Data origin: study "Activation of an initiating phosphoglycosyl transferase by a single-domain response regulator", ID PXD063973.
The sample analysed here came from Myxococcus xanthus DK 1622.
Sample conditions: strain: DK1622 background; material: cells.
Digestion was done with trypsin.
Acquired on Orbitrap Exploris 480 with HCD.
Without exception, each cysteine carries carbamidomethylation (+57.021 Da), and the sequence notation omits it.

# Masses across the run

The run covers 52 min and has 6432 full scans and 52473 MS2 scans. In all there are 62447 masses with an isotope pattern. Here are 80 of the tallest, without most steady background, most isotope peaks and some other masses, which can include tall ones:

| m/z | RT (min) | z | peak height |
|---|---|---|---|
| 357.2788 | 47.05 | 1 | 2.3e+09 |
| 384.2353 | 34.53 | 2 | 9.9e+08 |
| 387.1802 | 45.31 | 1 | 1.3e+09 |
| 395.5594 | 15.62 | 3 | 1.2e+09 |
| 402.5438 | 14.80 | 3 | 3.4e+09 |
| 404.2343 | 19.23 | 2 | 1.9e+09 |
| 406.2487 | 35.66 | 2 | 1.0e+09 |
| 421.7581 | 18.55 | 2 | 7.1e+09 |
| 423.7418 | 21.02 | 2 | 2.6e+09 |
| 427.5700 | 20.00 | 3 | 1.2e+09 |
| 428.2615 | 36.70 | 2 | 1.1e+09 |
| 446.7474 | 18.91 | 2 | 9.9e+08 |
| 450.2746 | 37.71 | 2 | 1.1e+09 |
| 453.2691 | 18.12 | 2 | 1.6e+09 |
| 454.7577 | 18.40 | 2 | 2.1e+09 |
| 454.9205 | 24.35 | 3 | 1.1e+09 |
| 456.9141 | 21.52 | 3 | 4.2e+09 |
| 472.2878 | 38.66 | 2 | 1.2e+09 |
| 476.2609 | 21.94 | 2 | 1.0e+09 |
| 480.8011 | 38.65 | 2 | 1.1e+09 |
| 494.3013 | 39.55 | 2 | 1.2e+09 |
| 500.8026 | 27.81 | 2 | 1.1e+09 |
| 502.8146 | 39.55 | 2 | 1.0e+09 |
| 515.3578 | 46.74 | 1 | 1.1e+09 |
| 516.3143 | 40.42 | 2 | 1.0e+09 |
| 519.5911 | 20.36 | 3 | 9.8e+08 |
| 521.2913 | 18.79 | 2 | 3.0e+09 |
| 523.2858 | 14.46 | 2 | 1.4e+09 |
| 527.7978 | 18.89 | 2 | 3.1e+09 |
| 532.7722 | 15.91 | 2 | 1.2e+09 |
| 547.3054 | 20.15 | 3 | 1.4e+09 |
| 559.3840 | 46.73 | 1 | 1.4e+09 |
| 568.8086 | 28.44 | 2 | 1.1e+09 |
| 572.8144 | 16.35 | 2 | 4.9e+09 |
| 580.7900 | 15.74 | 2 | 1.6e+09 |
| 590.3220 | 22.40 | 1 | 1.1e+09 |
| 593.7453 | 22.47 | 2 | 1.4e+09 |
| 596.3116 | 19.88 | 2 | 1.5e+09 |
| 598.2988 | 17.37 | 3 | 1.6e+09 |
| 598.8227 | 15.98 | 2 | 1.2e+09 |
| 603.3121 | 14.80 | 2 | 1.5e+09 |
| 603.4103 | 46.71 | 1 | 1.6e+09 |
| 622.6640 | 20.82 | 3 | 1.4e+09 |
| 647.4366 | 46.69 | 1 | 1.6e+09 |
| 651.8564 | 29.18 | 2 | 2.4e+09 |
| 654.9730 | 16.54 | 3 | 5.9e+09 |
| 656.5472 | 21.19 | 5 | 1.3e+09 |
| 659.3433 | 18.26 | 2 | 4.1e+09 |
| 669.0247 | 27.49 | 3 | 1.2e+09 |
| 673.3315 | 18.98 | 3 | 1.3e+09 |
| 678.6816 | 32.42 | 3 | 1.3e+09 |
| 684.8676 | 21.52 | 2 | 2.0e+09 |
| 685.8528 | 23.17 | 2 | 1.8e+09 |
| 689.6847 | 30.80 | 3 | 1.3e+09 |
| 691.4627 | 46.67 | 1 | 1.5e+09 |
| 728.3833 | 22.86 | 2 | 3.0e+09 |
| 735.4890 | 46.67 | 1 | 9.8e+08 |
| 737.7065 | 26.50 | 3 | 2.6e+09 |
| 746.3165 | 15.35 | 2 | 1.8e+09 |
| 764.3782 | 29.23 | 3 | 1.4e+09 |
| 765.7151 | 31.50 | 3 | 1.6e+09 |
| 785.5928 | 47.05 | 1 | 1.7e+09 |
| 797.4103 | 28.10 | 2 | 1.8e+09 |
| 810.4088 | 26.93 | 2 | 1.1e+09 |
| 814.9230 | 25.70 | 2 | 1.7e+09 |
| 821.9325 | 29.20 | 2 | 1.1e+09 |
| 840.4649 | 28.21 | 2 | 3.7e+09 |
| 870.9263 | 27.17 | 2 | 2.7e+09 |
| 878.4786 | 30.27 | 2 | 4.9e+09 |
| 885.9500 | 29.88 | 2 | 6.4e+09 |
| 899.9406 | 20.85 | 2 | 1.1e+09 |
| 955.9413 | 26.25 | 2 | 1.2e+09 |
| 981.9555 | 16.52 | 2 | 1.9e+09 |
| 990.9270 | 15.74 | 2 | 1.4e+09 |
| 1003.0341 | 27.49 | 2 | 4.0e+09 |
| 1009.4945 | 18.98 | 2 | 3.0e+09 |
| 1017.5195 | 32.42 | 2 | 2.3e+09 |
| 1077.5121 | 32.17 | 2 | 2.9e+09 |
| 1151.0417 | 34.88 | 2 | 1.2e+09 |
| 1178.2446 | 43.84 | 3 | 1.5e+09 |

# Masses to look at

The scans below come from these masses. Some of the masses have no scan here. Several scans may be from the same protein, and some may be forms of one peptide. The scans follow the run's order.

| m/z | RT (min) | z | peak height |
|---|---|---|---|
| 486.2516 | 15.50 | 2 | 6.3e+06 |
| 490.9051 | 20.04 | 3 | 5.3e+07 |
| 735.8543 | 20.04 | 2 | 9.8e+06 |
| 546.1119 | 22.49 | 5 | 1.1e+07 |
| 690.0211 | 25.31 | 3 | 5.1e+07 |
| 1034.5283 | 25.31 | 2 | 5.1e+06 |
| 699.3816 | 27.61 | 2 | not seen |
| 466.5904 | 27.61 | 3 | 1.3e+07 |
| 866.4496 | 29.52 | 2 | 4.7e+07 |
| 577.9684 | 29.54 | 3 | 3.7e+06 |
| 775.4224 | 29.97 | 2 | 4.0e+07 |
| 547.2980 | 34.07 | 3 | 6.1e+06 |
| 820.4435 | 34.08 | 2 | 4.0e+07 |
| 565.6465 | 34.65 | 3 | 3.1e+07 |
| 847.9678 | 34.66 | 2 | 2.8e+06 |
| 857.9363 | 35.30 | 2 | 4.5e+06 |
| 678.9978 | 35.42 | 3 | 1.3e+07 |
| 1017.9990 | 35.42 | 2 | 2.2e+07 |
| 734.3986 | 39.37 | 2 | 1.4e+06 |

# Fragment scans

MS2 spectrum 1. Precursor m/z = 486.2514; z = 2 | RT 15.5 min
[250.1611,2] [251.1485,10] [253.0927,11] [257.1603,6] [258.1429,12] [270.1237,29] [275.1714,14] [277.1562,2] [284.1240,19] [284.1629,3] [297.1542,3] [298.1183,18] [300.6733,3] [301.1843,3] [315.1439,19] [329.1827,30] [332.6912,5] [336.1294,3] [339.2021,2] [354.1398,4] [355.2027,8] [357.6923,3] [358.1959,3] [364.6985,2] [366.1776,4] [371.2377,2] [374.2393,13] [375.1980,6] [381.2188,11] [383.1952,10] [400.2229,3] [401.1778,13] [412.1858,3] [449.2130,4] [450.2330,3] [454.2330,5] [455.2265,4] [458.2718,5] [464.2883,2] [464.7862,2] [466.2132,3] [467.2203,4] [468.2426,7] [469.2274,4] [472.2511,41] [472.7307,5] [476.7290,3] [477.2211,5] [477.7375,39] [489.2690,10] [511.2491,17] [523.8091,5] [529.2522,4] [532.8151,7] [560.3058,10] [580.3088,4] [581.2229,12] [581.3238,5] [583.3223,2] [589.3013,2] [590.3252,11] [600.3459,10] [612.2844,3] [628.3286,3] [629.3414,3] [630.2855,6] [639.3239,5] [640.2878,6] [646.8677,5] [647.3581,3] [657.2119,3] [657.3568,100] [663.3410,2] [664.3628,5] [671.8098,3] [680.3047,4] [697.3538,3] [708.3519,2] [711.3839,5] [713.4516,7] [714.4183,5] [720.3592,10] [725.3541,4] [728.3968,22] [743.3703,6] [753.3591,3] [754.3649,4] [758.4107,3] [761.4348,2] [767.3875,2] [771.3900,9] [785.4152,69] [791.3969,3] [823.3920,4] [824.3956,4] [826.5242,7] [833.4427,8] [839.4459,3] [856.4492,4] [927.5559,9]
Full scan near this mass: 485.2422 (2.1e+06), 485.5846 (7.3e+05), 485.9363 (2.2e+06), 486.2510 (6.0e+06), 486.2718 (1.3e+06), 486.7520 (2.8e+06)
Likeliest peptide: WGAPADVQK, probability 0.99
Explained peaks:
- y2, 275.17
- y3, 374.24
- y4, 489.27
- y5, 560.31
- y6, 657.36
- y6^2, 329.18
- y7, 728.40
- y7^2, 364.70
- y8, 785.42
- b3, 315.14
- y2-H2O, 257.16
- y2-NH3, 258.14
- p-NH3^2, 477.74
- internal-PAD, 284.12
- internal-GAPA, 297.15
- internal-PADV, 383.20
- internal-PADVQ, 511.25

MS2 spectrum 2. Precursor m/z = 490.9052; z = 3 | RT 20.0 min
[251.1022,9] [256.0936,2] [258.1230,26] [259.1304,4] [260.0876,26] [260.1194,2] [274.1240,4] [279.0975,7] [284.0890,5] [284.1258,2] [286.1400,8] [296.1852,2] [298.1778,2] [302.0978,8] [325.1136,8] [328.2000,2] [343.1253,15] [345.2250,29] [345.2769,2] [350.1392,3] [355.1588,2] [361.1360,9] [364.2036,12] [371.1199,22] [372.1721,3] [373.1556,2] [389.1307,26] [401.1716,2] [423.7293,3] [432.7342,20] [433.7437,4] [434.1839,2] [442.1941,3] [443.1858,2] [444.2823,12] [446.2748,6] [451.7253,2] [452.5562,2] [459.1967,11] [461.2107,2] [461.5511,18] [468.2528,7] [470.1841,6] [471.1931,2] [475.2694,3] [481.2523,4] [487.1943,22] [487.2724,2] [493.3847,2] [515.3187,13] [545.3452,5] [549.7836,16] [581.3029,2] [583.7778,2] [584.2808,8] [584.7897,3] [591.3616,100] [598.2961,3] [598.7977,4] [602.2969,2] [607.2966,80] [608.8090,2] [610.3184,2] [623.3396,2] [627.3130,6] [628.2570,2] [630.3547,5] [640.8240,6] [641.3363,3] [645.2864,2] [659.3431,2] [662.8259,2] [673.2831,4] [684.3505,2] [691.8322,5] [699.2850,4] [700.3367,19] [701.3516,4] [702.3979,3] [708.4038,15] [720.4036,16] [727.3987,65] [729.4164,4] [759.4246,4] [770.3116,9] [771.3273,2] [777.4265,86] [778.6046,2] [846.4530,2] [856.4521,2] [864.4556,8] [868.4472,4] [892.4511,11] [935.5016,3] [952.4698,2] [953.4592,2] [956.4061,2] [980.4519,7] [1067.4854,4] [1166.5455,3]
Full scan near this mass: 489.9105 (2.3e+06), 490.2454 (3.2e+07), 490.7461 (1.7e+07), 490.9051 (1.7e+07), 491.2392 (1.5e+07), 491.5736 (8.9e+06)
Likeliest peptide: AWDYAHPDAPLSK, probability 0.99
Explained peaks:
- y4, 444.28
- y5, 515.32
- y6, 630.35
- y7, 727.40
- y7^2, 364.20
- y8, 864.46
- y8^2, 432.73
- y9, 935.50
- y9^2, 468.25
- y10^2, 549.78
- y11^2, 607.30
- y12^2, 700.34
- b2, 258.12
- b3, 373.16
- y8-H2O, 846.45
- y8-H2O^2, 423.73
- y11-H2O^2, 598.30
- y12-NH3^2, 691.83
- internal-PDA, 284.13
- internal-PLS, 298.18
- internal-DYAH, 487.19
Another precursor seems to contribute: SDGEVFLGR [z=2] - b3 260.09, y3 345.23, b4 389.13, y5 591.36, y6 720.40, y7 777.43, y8 892.45

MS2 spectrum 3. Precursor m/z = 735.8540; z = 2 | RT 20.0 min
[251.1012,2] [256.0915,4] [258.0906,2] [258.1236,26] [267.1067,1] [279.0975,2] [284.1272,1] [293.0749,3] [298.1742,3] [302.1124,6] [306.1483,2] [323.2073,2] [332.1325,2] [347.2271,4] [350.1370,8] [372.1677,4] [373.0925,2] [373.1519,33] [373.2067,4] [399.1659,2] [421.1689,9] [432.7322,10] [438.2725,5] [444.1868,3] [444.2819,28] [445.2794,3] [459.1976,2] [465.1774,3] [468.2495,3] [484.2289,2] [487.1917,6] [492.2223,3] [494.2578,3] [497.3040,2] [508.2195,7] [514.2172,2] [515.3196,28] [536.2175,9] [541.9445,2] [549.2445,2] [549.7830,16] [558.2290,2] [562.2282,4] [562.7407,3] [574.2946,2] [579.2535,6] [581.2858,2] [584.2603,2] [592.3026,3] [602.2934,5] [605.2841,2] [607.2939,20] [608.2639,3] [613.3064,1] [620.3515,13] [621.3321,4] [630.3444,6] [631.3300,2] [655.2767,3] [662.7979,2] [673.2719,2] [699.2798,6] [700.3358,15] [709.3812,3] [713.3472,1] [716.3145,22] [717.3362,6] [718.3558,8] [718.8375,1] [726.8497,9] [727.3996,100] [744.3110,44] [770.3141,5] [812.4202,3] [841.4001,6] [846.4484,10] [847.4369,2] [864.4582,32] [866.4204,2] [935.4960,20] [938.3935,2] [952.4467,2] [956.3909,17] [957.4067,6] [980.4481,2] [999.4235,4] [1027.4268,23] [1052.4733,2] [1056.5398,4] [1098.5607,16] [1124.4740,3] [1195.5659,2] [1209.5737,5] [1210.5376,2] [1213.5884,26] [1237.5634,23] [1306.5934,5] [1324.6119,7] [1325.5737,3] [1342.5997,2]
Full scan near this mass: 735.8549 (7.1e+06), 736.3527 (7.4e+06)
Same neutral mass as scan 2, at another charge and at about the same time. Recurring here: that scan's y7, y8, y8^2, y9, y9^2, y10^2, y11^2 and y12^2.
Likeliest peptide: AWDYAHPDAPLSK, probability 0.99
Explained peaks:
- y3, 347.23
- y4, 444.28
- y5, 515.32
- y6, 630.34
- y7, 727.40
- y8, 864.46
- y8^2, 432.73
- y9, 935.50
- y9^2, 468.25
- y10, 1098.56
- y10^2, 549.78
- y11, 1213.59
- y11^2, 607.29
- y12^2, 700.34
- b2, 258.12
- b3, 373.15
- b4, 536.22
- b6, 744.31
- b8, 956.39
- b9, 1027.43
- b9^2, 514.22
- b10, 1124.47
- b10^2, 562.74
- b11, 1237.56
- b12^2, 662.80
- y5-H2O, 497.30
- y7-H2O, 709.38
- y8-H2O, 846.45
- y8-NH3, 847.44
- y11-H2O, 1195.57
- b12-H2O, 1306.59
- a4, 508.22
- a6, 716.31
- a11, 1209.57
- p-H2O^2, 726.85
- internal-DY-CO, 251.10
- internal-DY, 279.10
- internal-PLS, 298.17
- internal-WD, 302.11
- internal-DYA, 350.14
- internal-YAH, 372.17
- internal-WDY, 465.18
- internal-DYAH, 487.19
- internal-PDAPL, 494.26

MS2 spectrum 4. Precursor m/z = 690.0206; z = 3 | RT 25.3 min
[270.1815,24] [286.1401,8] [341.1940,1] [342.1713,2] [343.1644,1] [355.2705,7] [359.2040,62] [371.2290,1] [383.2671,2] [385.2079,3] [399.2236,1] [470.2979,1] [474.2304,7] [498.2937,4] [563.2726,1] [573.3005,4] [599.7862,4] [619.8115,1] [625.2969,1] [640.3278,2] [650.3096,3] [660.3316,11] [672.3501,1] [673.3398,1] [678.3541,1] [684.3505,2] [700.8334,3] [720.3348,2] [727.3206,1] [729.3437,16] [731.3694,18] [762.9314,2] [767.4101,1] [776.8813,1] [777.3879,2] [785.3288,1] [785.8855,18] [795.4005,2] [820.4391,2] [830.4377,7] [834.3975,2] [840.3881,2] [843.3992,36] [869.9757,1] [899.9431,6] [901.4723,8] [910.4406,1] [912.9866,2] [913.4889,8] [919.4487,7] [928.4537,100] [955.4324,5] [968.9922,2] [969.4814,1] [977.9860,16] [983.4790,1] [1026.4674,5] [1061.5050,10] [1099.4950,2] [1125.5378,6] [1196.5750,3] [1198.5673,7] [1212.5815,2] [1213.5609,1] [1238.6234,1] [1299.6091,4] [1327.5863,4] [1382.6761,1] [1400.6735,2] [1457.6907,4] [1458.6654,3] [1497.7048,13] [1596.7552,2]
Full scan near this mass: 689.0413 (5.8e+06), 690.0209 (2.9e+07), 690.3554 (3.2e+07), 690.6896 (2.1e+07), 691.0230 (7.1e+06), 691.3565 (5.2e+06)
Likeliest peptide: IVGIDLGTTHCAVASVDPSR, probability 0.99
Explained peaks:
- y3, 359.20
- y4, 474.23
- y5, 573.30
- y6, 660.33
- y7, 731.37
- y8, 830.44
- y9, 901.47
- y10, 1061.51
- y11, 1198.57
- y11^2, 599.79
- y12, 1299.61
- y12^2, 650.31
- y13^2, 700.83
- y14, 1457.69
- y14^2, 729.34
- y15^2, 785.89
- y16^2, 843.40
- y17^2, 899.94
- y18^2, 928.45
- y19^2, 977.99
- b3, 270.18
- b4, 383.27
- b5, 498.29
- b12, 1238.62
- b12^2, 619.81
- y3-H2O, 341.19
- y14-H2O^2, 720.33
- y15-H2O^2, 776.88
- y16-H2O^2, 834.40
- y18-H2O^2, 919.45
- y19-NH3^2, 969.48
- a4, 355.27
- a5, 470.30
- p-NH3^3, 684.35
- internal-GID, 286.14
- internal-VGID, 385.21
- internal-GIDL, 399.22
- y15-H2O^2+i, 777.39

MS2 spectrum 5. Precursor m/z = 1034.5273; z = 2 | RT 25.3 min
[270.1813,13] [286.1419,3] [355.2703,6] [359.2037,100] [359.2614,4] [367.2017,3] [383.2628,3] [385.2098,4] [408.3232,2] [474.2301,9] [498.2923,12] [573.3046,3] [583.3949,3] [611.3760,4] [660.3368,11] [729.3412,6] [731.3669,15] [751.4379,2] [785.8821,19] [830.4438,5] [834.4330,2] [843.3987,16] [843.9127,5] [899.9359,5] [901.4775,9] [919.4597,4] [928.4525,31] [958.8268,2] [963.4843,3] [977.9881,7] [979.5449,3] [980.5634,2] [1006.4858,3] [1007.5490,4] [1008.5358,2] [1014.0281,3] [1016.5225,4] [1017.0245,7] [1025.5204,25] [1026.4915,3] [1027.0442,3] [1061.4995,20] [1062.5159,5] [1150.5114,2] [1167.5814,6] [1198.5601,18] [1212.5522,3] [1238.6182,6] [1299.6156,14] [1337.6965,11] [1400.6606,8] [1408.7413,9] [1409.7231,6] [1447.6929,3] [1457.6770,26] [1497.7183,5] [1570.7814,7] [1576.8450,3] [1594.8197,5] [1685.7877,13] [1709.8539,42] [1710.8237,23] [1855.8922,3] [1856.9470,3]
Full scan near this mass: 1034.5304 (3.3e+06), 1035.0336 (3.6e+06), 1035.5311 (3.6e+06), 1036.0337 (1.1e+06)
The same neutral mass as scan 4, in a different charge state and at about the same time. Shared peaks include that scan's y12, y14, y14^2, y15^2, y16^2, y17^2, y18^2 and y19^2.
Likeliest peptide: IVGIDLGTTHCAVASVDPSR, probability 0.99
Explained peaks:
- y3, 359.20
- y4, 474.23
- y5, 573.30
- y6, 660.34
- y7, 731.37
- y8, 830.44
- y9, 901.48
- y10, 1061.50
- y11, 1198.56
- y12, 1299.62
- y13, 1400.66
- y14, 1457.68
- y14^2, 729.34
- y15, 1570.78
- y15^2, 785.88
- y16, 1685.79
- y16^2, 843.40
- y17^2, 899.94
- y18, 1855.89
- y18^2, 928.45
- y19^2, 977.99
- b3, 270.18
- b4, 383.26
- b5, 498.29
- b6, 611.38
- b10, 1007.55
- b11, 1167.58
- b12, 1238.62
- b13, 1337.70
- b14, 1408.74
- b16, 1594.82
- b17, 1709.85
- y18-H2O^2, 919.46
- b8-H2O, 751.44
- a4, 355.27
- p-H2O^2, 1025.52
- internal-GID, 286.14
- internal-VGID, 385.21

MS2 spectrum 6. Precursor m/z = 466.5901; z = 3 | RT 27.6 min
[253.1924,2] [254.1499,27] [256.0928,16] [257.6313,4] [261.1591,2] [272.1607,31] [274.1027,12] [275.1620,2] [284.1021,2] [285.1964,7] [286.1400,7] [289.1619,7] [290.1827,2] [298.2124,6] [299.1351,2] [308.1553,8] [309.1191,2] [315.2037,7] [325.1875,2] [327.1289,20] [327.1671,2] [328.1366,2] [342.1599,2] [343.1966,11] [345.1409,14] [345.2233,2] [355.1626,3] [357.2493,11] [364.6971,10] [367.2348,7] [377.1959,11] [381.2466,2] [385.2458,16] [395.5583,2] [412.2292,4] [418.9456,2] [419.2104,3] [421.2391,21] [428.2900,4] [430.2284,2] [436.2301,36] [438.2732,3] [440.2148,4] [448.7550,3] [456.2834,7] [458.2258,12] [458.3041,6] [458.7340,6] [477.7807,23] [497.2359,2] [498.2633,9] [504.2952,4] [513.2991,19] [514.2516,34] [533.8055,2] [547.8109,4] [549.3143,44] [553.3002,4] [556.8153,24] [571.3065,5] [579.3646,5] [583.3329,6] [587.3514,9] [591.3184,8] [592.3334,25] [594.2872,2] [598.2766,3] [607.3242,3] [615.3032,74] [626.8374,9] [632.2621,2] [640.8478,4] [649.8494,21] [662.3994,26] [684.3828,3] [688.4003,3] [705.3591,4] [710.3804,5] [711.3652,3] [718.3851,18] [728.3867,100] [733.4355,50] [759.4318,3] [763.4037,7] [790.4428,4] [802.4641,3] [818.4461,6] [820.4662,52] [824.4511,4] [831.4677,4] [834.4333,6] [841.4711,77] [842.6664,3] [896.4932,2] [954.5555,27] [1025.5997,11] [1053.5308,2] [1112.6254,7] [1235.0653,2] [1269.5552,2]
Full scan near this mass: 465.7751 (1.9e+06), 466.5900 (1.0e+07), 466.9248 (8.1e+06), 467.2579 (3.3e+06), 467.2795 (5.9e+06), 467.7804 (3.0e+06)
Likeliest peptide: VDASALLLTHMAR, probability 0.99
Explained peaks:
- y3, 377.20
- y4, 514.25
- y4^2, 257.63
- y5, 615.30
- y5^2, 308.16
- y6, 728.39
- y6^2, 364.70
- y7, 841.47
- y7^2, 421.24
- y8, 954.56
- y8^2, 477.78
- y9, 1025.60
- y9^2, 513.30
- y10, 1112.63
- y10^2, 556.82
- y11^2, 592.33
- y12^2, 649.85
- b3, 286.14
- y5-NH3, 598.28
- y6-H2O, 710.38
- y6-NH3, 711.37
- y7-NH3, 824.45
- y7-H2O^2, 412.23
- y9-H2O^2, 504.30
- y10-H2O^2, 547.81
- y11-H2O^2, 583.33
- y12-H2O^2, 640.85
- b4-H2O, 355.16
- internal-SAL-H2O, 254.15
- internal-DAS-H2O, 256.09
- internal-SAL, 272.16
- internal-DAS, 274.10
- internal-ALL, 298.21
- internal-ASAL, 343.20
- internal-DASA, 345.14
- internal-SALL, 385.25

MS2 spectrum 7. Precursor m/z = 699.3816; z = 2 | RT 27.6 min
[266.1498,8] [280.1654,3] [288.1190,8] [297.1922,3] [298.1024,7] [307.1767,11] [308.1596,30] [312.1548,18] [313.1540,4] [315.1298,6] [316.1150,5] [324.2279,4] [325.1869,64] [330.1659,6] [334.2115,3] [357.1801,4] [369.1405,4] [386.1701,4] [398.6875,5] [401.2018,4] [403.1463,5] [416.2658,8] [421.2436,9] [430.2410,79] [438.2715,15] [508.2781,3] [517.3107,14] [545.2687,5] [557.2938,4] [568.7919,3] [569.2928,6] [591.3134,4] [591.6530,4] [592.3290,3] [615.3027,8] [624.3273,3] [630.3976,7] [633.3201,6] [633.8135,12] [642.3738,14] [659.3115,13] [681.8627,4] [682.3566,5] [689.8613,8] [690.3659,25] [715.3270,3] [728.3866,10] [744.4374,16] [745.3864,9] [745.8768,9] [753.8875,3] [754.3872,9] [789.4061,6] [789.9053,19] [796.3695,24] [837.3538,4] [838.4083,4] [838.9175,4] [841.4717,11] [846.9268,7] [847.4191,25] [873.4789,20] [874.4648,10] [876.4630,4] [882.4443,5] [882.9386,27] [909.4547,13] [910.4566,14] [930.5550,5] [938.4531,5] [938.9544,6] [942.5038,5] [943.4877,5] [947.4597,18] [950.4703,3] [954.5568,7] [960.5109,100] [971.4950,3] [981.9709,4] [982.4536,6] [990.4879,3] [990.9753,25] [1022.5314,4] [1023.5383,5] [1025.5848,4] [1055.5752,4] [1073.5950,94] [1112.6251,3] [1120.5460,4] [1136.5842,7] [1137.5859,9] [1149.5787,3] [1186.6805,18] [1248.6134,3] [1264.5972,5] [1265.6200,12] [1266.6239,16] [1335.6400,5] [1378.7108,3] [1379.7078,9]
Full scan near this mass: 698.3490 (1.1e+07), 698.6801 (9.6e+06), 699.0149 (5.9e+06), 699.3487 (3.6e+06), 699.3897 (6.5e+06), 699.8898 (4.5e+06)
Same neutral mass as scan 6, in a different charge state and at about the same time. Shared peaks include that scan's y5, y6, y7, y7^2, y8, y9, y10 and y11^2.
Likeliest peptide: VDASALLLTHMAR, probability 0.75
Explained peaks:
- y5, 615.30
- y6, 728.39
- y7, 841.47
- y7^2, 421.24
- y8, 954.56
- y9, 1025.58
- y10, 1112.63
- y11^2, 592.33
- b6, 557.29

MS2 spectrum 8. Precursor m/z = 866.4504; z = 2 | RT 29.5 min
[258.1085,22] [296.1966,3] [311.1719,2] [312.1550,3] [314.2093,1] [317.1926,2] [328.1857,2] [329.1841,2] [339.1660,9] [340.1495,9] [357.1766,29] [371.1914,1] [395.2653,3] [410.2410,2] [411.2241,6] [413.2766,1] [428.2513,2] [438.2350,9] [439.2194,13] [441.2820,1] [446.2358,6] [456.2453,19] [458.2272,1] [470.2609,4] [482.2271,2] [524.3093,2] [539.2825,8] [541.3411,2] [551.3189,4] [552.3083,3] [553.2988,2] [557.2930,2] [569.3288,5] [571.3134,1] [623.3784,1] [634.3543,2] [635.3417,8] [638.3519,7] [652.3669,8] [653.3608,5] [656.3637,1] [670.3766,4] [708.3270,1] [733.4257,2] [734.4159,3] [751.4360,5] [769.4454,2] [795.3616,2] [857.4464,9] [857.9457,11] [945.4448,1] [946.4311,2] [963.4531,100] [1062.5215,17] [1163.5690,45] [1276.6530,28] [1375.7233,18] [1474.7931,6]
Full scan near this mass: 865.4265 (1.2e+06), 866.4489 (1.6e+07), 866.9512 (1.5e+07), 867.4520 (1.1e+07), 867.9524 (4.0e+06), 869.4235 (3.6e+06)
Likeliest peptide: QEVVITVPASFDEAAR, probability 0.99
Explained peaks:
- y3, 317.19
- y4, 446.24
- y6, 708.33
- y7, 795.36
- y9, 963.45
- y9^2, 482.23
- y10, 1062.52
- y11, 1163.57
- y12, 1276.65
- y13, 1375.72
- y14, 1474.79
- b2, 258.11
- b3, 357.18
- b4, 456.25
- b5, 569.33
- b6, 670.38
- b7, 769.45
- y9-H2O, 945.44
- y9-NH3, 946.43
- b3-H2O, 339.17
- b3-NH3, 340.15
- b4-H2O, 438.24
- b4-NH3, 439.22
- b5-H2O, 551.32
- b5-NH3, 552.31
- b6-H2O, 652.37
- b7-H2O, 751.44
- a3, 329.18
- a4, 428.25
- p-H2O^2, 857.45
- internal-VIT-H2O, 296.20
- internal-VIT, 314.21
- internal-EVV, 328.19
- internal-VVIT, 413.28
- p-H2O^2+i, 857.95

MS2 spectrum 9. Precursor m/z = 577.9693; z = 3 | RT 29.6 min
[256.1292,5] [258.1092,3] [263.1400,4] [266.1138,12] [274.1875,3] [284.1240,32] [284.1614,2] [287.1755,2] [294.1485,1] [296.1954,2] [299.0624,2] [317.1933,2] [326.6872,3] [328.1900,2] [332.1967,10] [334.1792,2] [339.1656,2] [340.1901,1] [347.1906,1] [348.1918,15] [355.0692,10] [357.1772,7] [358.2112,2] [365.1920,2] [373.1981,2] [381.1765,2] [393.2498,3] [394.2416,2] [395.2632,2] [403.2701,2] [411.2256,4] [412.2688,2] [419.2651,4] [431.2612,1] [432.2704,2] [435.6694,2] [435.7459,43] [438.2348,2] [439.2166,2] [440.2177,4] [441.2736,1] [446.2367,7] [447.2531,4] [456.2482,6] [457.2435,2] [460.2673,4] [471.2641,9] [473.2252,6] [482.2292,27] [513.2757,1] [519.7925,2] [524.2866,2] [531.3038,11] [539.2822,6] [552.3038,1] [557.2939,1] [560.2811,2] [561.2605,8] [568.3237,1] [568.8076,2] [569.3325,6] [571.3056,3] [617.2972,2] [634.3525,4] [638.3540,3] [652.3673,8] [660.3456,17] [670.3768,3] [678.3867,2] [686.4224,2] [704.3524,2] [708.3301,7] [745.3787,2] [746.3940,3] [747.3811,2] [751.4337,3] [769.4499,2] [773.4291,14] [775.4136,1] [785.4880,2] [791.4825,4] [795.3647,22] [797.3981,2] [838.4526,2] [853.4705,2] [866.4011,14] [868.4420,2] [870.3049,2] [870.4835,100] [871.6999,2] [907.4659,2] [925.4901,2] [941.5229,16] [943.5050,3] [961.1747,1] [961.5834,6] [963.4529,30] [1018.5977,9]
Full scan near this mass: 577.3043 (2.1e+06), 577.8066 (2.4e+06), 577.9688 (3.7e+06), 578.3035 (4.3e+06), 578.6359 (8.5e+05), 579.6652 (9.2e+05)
Same neutral mass as scan 8, in a different charge state and at about the same time. Shared peaks include scan 8's b6, b7, y3, y4, y6, y7, y9 and y9^2.
Likeliest peptide: QEVVITVPASFDEAAR, probability 0.99
Explained peaks:
- y3, 317.19
- y4, 446.24
- y5, 561.26
- y6, 708.33
- y7, 795.36
- y8, 866.40
- y9, 963.45
- y9^2, 482.23
- b2, 258.11
- b3, 357.18
- b4, 456.25
- b5, 569.33
- b6, 670.38
- b7, 769.45
- y9-H2O^2, 473.23
- b3-H2O, 339.17
- b4-H2O, 438.23
- b4-NH3, 439.22
- b5-NH3, 552.30
- b6-H2O, 652.37
- b7-H2O, 751.43
- internal-PAS, 256.13
- internal-EVVI, 441.27

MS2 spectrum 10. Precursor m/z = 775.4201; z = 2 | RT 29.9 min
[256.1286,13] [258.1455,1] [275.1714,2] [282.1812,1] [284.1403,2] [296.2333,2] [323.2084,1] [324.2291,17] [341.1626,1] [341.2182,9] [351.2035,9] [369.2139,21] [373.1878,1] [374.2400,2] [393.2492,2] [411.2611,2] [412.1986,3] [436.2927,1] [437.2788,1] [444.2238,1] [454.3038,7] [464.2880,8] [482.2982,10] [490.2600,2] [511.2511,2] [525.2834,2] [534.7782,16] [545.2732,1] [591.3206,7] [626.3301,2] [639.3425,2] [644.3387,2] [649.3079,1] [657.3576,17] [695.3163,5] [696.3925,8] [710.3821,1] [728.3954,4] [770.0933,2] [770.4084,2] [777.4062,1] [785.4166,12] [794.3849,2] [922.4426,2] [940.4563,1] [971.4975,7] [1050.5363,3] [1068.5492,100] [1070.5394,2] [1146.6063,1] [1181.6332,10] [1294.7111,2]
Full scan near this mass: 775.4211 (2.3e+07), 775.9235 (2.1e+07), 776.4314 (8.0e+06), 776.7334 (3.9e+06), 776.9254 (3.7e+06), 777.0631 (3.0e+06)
Relative to scan 1, this peptide measures about 578.34 Da heavier. The peaks in common include that scan's y2, y3, y6, y7 and y8.
Likeliest peptide: SAPILPWGAPADVQK, probability 0.99
Explained peaks:
- y2, 275.17
- y3, 374.24
- y6, 657.36
- y7, 728.40
- y8, 785.42
- y9, 971.50
- y10, 1068.55
- y10^2, 534.78
- y11, 1181.63
- y11^2, 591.32
- y12, 1294.71
- y13^2, 696.39
- b3, 256.13
- b4, 369.21
- b5, 482.30
- y2-NH3, 258.15
- y6-H2O, 639.34
- y7-H2O, 710.38
- y10-H2O, 1050.54
- b4-H2O, 351.20
- b5-H2O, 464.29
- a4, 341.22
- a5, 454.30
- internal-API, 282.18
- internal-PW, 284.14
- internal-PIL, 324.23
- internal-PWG, 341.16
- internal-PWGA, 412.20
- internal-PADVQ, 511.25

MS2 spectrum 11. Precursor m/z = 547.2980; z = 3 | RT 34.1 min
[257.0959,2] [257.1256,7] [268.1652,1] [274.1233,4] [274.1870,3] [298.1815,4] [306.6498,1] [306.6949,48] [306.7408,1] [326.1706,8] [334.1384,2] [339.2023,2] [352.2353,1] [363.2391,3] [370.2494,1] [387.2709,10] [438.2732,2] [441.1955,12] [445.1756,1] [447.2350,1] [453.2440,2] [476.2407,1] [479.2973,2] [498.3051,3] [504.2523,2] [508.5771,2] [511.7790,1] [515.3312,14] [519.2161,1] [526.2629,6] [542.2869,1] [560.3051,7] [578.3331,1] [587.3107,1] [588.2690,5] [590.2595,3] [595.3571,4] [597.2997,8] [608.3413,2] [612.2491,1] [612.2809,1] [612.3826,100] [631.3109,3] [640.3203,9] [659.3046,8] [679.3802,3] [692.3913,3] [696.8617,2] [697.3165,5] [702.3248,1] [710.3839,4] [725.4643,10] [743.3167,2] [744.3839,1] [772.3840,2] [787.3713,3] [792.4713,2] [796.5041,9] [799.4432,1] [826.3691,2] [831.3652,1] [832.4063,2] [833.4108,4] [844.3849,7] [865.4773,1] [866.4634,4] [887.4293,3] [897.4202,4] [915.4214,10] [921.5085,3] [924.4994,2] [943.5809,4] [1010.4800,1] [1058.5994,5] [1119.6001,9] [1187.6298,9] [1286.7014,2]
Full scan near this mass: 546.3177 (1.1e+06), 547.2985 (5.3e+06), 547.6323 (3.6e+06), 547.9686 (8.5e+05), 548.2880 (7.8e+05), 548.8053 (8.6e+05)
Likeliest peptide: GAGAPVEDFALPQLVR, probability 0.99
Explained peaks:
- y2, 274.19
- y3, 387.27
- y4, 515.33
- y5, 612.38
- y5^2, 306.69
- y6, 725.46
- y6^2, 363.24
- y7, 796.50
- y8, 943.58
- y9, 1058.60
- y10, 1187.63
- y11, 1286.70
- y12^2, 692.39
- b4, 257.13
- b6, 453.24
- b8, 697.32
- b9, 844.38
- b10, 915.42
- y3-NH3, 370.25
- y4-NH3, 498.31
- y5-NH3, 595.36
- y5-NH3^2, 298.18
- b9-H2O, 826.37
- b10-H2O, 897.42
- a10, 887.43
- internal-APV, 268.17
- internal-PVE, 326.17
- internal-DFA, 334.14
- internal-LPQ, 339.20
- internal-PQLV, 438.27
- internal-PVED, 441.20
- internal-PVEDF, 588.27
- internal-PVEDFA, 659.30

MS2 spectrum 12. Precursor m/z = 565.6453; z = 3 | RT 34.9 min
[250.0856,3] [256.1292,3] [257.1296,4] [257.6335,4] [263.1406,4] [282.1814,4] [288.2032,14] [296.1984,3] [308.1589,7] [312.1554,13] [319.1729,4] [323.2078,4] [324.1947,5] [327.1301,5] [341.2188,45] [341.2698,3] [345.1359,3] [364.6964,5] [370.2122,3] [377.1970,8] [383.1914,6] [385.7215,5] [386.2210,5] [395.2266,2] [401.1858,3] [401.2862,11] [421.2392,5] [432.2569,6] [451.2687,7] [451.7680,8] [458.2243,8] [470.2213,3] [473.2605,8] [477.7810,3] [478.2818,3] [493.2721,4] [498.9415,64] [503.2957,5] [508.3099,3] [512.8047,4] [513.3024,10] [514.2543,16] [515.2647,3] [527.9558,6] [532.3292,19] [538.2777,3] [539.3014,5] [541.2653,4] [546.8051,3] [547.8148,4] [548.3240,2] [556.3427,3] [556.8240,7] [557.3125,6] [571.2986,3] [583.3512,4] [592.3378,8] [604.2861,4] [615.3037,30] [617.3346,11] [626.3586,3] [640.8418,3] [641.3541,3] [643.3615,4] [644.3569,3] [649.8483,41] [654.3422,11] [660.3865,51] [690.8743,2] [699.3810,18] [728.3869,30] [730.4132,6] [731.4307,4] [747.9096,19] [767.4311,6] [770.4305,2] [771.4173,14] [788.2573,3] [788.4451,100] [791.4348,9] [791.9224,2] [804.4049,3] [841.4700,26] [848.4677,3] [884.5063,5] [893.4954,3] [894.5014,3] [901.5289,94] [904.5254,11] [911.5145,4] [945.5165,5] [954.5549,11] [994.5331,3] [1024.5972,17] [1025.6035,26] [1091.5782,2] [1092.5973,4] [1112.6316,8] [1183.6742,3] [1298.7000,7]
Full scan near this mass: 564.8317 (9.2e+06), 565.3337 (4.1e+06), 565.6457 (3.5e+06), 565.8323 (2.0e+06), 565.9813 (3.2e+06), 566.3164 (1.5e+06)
Compared with scan 6, the neutral mass is about 297.17 Da heavier. Recurring here: that scan's y8, y8^2, y9, y9^2, y10, y10^2, y11^2 and y12^2.
Likeliest peptide: LSPVDASALLLTHMAR, probability 0.99
Explained peaks:
- y3, 377.20
- y4, 514.25
- y4^2, 257.63
- y5, 615.30
- y5^2, 308.16
- y6, 728.39
- y6^2, 364.70
- y7, 841.47
- y7^2, 421.24
- y8, 954.55
- y8^2, 477.78
- y9, 1025.60
- y9^2, 513.30
- y10, 1112.63
- y10^2, 556.82
- y11, 1183.67
- y11^2, 592.34
- y12, 1298.70
- y12^2, 649.85
- y13^2, 699.38
- y14^2, 747.91
- y14^3, 498.94
- y15^2, 791.43
- y15^3, 527.96
- y10-H2O^2, 547.81
- y12-H2O^2, 640.84
- y13-NH3^2, 690.87
- internal-PVD, 312.16
- internal-PVDA, 383.19
- internal-PVDASA, 541.27
- y8^2+i, 478.28
Another precursor seems to contribute: TLTATLPTYLNALSGR [z=3] - y3 319.17, y4 432.26, y5 503.30, y6 617.33, y9 994.53, y10 1091.58

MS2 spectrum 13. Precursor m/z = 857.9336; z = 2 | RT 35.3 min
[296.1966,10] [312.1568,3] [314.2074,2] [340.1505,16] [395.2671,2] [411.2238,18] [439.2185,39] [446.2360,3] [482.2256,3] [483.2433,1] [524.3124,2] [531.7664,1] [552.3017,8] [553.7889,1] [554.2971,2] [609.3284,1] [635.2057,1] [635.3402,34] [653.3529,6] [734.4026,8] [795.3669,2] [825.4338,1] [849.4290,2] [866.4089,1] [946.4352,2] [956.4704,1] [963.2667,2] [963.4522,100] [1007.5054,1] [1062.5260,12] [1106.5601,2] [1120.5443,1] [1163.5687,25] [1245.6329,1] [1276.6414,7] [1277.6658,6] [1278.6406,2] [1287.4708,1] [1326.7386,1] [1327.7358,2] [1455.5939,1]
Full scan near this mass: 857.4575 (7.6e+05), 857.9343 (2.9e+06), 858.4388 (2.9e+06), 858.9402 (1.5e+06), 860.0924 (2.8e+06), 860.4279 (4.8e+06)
Compared with scan 9, the neutral mass is about 17.03 Da lighter. Recurring here: that scan's y4, y7, y8, y9 and y9^2. Moved by the same mass: scan 9's b3 to 340.15, b4 to 439.22, b5 to 552.30, b6 to 653.35.
Likeliest peptide: [Gln->pyro-Glu]-QEVVITVPASFDEAAR, probability 0.99
Explained peaks:
- y4, 446.24
- y7, 795.37
- y8, 866.41
- y9, 963.45
- y9^2, 482.23
- y10, 1062.53
- y10^2, 531.77
- y11, 1163.57
- y12, 1276.64
- b3, 340.15
- b4, 439.22
- b5, 552.30
- b6, 653.35
- y9-NH3, 946.44
- b6-H2O, 635.34
- b7-H2O, 734.40
- a3, 312.16
- a4, 411.22
- p-NH3^2, 849.43
- internal-VIT-H2O, 296.20
- internal-VIT, 314.21

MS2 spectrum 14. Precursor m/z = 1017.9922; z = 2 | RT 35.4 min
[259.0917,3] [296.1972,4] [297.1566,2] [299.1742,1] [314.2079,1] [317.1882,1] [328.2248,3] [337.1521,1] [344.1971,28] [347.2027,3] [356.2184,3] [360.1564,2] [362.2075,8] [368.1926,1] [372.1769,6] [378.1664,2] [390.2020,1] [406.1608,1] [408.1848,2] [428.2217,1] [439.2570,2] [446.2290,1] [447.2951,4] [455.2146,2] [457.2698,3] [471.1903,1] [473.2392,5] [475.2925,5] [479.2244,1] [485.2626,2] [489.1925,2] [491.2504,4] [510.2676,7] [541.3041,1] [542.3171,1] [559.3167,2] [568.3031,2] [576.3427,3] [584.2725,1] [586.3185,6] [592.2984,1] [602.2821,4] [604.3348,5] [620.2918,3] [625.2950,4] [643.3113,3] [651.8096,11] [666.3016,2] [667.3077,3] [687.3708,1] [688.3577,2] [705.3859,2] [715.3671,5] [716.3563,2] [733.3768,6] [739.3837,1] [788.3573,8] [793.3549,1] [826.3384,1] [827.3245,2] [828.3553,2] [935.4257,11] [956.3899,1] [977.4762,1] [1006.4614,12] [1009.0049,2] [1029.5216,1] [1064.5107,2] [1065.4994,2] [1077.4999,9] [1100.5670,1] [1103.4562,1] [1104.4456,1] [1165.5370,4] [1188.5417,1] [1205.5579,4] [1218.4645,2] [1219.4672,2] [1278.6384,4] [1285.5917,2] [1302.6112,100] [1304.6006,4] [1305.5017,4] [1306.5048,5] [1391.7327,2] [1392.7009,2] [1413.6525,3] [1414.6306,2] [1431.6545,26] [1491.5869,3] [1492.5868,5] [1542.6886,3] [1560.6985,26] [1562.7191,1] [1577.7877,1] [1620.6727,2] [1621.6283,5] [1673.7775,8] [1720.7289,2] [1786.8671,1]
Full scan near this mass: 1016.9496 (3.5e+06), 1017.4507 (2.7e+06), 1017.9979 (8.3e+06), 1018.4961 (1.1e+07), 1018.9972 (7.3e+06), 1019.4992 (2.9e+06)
Likeliest peptide: FTLLEEPQAAFYDYTAR, probability 0.99
Explained peaks:
- y3, 347.20
- y4, 510.27
- y5, 625.30
- y6, 788.36
- y7, 935.43
- y8, 1006.46
- y9, 1077.50
- y10, 1205.56
- y11, 1302.61
- y11^2, 651.81
- y12, 1431.65
- y13, 1560.70
- y14, 1673.78
- y15, 1786.87
- b3, 362.21
- b4, 475.29
- b5, 604.33
- b6, 733.38
- b9, 1029.52
- b10, 1100.57
- y10-NH3, 1188.54
- y11-NH3, 1285.59
- y12-H2O, 1413.65
- y12-NH3, 1414.63
- y13-H2O, 1542.69
- b3-H2O, 344.20
- b5-H2O, 586.32
- b6-H2O, 715.37
- a4, 447.30
- a5, 576.34
- a6, 705.39
- internal-EE, 259.09
- internal-PQA, 297.16
- internal-TLL, 328.22
- internal-LLE, 356.22
- internal-PQAA, 368.19
- internal-LEE, 372.18
- internal-LLEE, 485.26
Another precursor seems to contribute: VTIVEWSDFECPFCSR [z=2] - b3 314.21, b5 542.32, y5 666.30, y6 826.34

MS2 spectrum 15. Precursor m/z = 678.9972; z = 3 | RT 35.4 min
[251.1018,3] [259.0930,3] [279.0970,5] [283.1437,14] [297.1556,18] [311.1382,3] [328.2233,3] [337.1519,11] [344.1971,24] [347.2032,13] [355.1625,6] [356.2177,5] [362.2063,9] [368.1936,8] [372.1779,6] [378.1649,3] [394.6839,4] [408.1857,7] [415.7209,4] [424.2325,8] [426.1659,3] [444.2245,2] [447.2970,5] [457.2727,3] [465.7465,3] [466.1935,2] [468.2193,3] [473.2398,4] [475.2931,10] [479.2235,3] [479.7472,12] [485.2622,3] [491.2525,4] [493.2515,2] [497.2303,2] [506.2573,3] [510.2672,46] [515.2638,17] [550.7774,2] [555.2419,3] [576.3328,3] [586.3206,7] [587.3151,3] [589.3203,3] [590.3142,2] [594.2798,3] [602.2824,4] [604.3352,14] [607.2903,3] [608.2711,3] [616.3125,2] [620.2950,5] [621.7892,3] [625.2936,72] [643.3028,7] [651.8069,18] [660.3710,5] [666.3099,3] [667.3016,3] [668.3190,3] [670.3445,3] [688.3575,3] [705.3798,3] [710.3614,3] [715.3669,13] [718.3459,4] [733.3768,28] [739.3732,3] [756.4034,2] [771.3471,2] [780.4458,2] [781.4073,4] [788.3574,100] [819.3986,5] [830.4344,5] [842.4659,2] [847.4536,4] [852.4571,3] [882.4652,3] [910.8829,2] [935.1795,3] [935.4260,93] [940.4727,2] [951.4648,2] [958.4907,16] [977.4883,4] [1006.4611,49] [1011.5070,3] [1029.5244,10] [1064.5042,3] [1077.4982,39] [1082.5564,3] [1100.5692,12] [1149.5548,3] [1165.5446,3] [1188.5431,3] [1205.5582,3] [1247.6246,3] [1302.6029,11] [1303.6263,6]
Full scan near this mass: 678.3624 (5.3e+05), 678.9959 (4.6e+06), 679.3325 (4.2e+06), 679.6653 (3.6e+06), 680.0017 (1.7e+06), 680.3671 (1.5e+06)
Same neutral mass as scan 14, in a different charge state and at about the same time. Recurring here: that scan's y5, y6, y7, y8, y9, y10, y11 and y11^2.
Likeliest peptide: FTLLEEPQAAFYDYTAR, probability 0.99
Explained peaks:
- y3, 347.20
- y4, 510.27
- y5, 625.29
- y6, 788.36
- y6^2, 394.68
- y7, 935.43
- y7^2, 468.22
- y8, 1006.46
- y9, 1077.50
- y10, 1205.56
- y11, 1302.60
- y11^2, 651.81
- b3, 362.21
- b4, 475.29
- b5, 604.34
- b6, 733.38
- b7, 830.43
- b8, 958.49
- b9, 1029.52
- b10, 1100.57
- b11, 1247.62
- y5-H2O, 607.29
- y5-NH3, 608.27
- y10-NH3, 1188.54
- y10-H2O^2, 594.28
- y11-NH3^2, 643.30
- b3-H2O, 344.20
- b5-H2O, 586.32
- b6-H2O, 715.37
- b8-H2O, 940.47
- b9-H2O, 1011.51
- b10-H2O, 1082.56
- a4, 447.30
- a6, 705.38
- internal-YD-CO, 251.10
- internal-EE, 259.09
- internal-YD, 279.10
- internal-FY-CO, 283.14
- internal-PQA, 297.16
- internal-FY, 311.14
- internal-TLL, 328.22
- internal-EPQ-H2O, 337.15
- internal-EPQ, 355.16
- internal-LLE, 356.22
- internal-PQAA, 368.19
- internal-LEE, 372.18
- internal-FYD, 426.17
- internal-LLEE, 485.26
- internal-PQAAF, 515.26

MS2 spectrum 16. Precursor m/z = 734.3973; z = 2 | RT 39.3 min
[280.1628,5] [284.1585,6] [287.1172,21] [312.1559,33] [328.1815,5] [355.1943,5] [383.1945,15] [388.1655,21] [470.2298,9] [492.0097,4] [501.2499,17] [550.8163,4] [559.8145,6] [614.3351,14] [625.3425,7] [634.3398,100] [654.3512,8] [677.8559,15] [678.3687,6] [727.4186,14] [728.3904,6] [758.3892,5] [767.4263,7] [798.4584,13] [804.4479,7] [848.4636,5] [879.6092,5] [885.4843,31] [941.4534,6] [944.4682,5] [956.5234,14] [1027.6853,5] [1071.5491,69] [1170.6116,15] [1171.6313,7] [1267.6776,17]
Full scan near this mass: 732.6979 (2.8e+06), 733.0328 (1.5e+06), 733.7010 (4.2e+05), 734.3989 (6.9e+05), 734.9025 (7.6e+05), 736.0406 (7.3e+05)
Compared with scan 12, the neutral mass is about 227.13 Da lighter. Moved by the same mass: scan 12's y4 to 287.12 (y2 here), y5 to 388.17 (y3 here), y6 to 501.25 (y4 here), y7 to 614.34 (y5 here), y8 to 727.42 (y6 here).
Likeliest peptide: LSPVDASALLLTHM, probability 0.99
Explained peaks:
- y2, 287.12
- y3, 388.17
- y4, 501.25
- y5, 614.34
- y6, 727.42
- y7, 798.46
- y8, 885.48
- y9, 956.52
- y10, 1071.55
- y11, 1170.61
- y12, 1267.68
- y12^2, 634.34
- y13^2, 677.86
- b3-H2O, 280.16
- internal-SPV, 284.16
- internal-PVD, 312.16
- internal-PVDA, 383.19

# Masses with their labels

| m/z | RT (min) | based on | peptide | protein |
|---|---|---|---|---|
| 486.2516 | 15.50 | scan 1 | WGAPADVQK | Heat shock protein 70 family protein (Q1D1K0) |
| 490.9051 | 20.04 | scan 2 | AWDYAHPDAPLSK | Heat shock protein 70 family protein (Q1D1K0) |
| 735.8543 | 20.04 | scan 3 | AWDYAHPDAPLSK | Heat shock protein 70 family protein (Q1D1K0) |
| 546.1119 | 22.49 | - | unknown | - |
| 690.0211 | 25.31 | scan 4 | IVGIDLGTTHCAVASVDPSR | Heat shock protein 70 family protein (Q1D1K0) |
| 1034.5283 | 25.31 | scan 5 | IVGIDLGTTHCAVASVDPSR | Heat shock protein 70 family protein (Q1D1K0) |
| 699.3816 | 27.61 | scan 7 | VDASALLLTHMAR (uncertain) | Heat shock protein 70 family protein (Q1D1K0), if the peptide is right |
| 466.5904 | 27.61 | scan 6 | VDASALLLTHMAR | Heat shock protein 70 family protein (Q1D1K0) |
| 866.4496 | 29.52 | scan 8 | QEVVITVPASFDEAAR | Heat shock protein 70 family protein (Q1D1K0) |
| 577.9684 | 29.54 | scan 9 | QEVVITVPASFDEAAR | Heat shock protein 70 family protein (Q1D1K0) |
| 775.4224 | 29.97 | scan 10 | SAPILPWGAPADVQK | Heat shock protein 70 family protein (Q1D1K0) |
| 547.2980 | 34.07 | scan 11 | GAGAPVEDFALPQLVR | Heat shock protein 70 family protein (Q1D1K0) |
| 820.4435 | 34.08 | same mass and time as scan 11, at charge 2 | GAGAPVEDFALPQLVR | Heat shock protein 70 family protein (Q1D1K0) |
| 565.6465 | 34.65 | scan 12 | LSPVDASALLLTHMAR | Heat shock protein 70 family protein (Q1D1K0) |
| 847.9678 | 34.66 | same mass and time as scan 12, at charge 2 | LSPVDASALLLTHMAR | Heat shock protein 70 family protein (Q1D1K0) |
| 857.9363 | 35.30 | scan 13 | [Gln->pyro-Glu]-QEVVITVPASFDEAAR | Heat shock protein 70 family protein (Q1D1K0) |
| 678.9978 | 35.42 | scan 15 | FTLLEEPQAAFYDYTAR | Heat shock protein 70 family protein (Q1D1K0) |
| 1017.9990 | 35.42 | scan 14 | FTLLEEPQAAFYDYTAR | Heat shock protein 70 family protein (Q1D1K0) |
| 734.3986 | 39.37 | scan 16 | LSPVDASALLLTHM | Heat shock protein 70 family protein (Q1D1K0) |

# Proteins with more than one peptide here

- Scans 1, 2, 3, 4, 5, 6, 8, 9, 10, 11, 12, 13, 14, 15 and 16: 10 peptides of Heat shock protein 70 family protein (MXAN_5323, Q1D1K0). These scans cover residues 3-38, 109-168 and 183-199 of its 925 residues. Scan 7 may belong here too.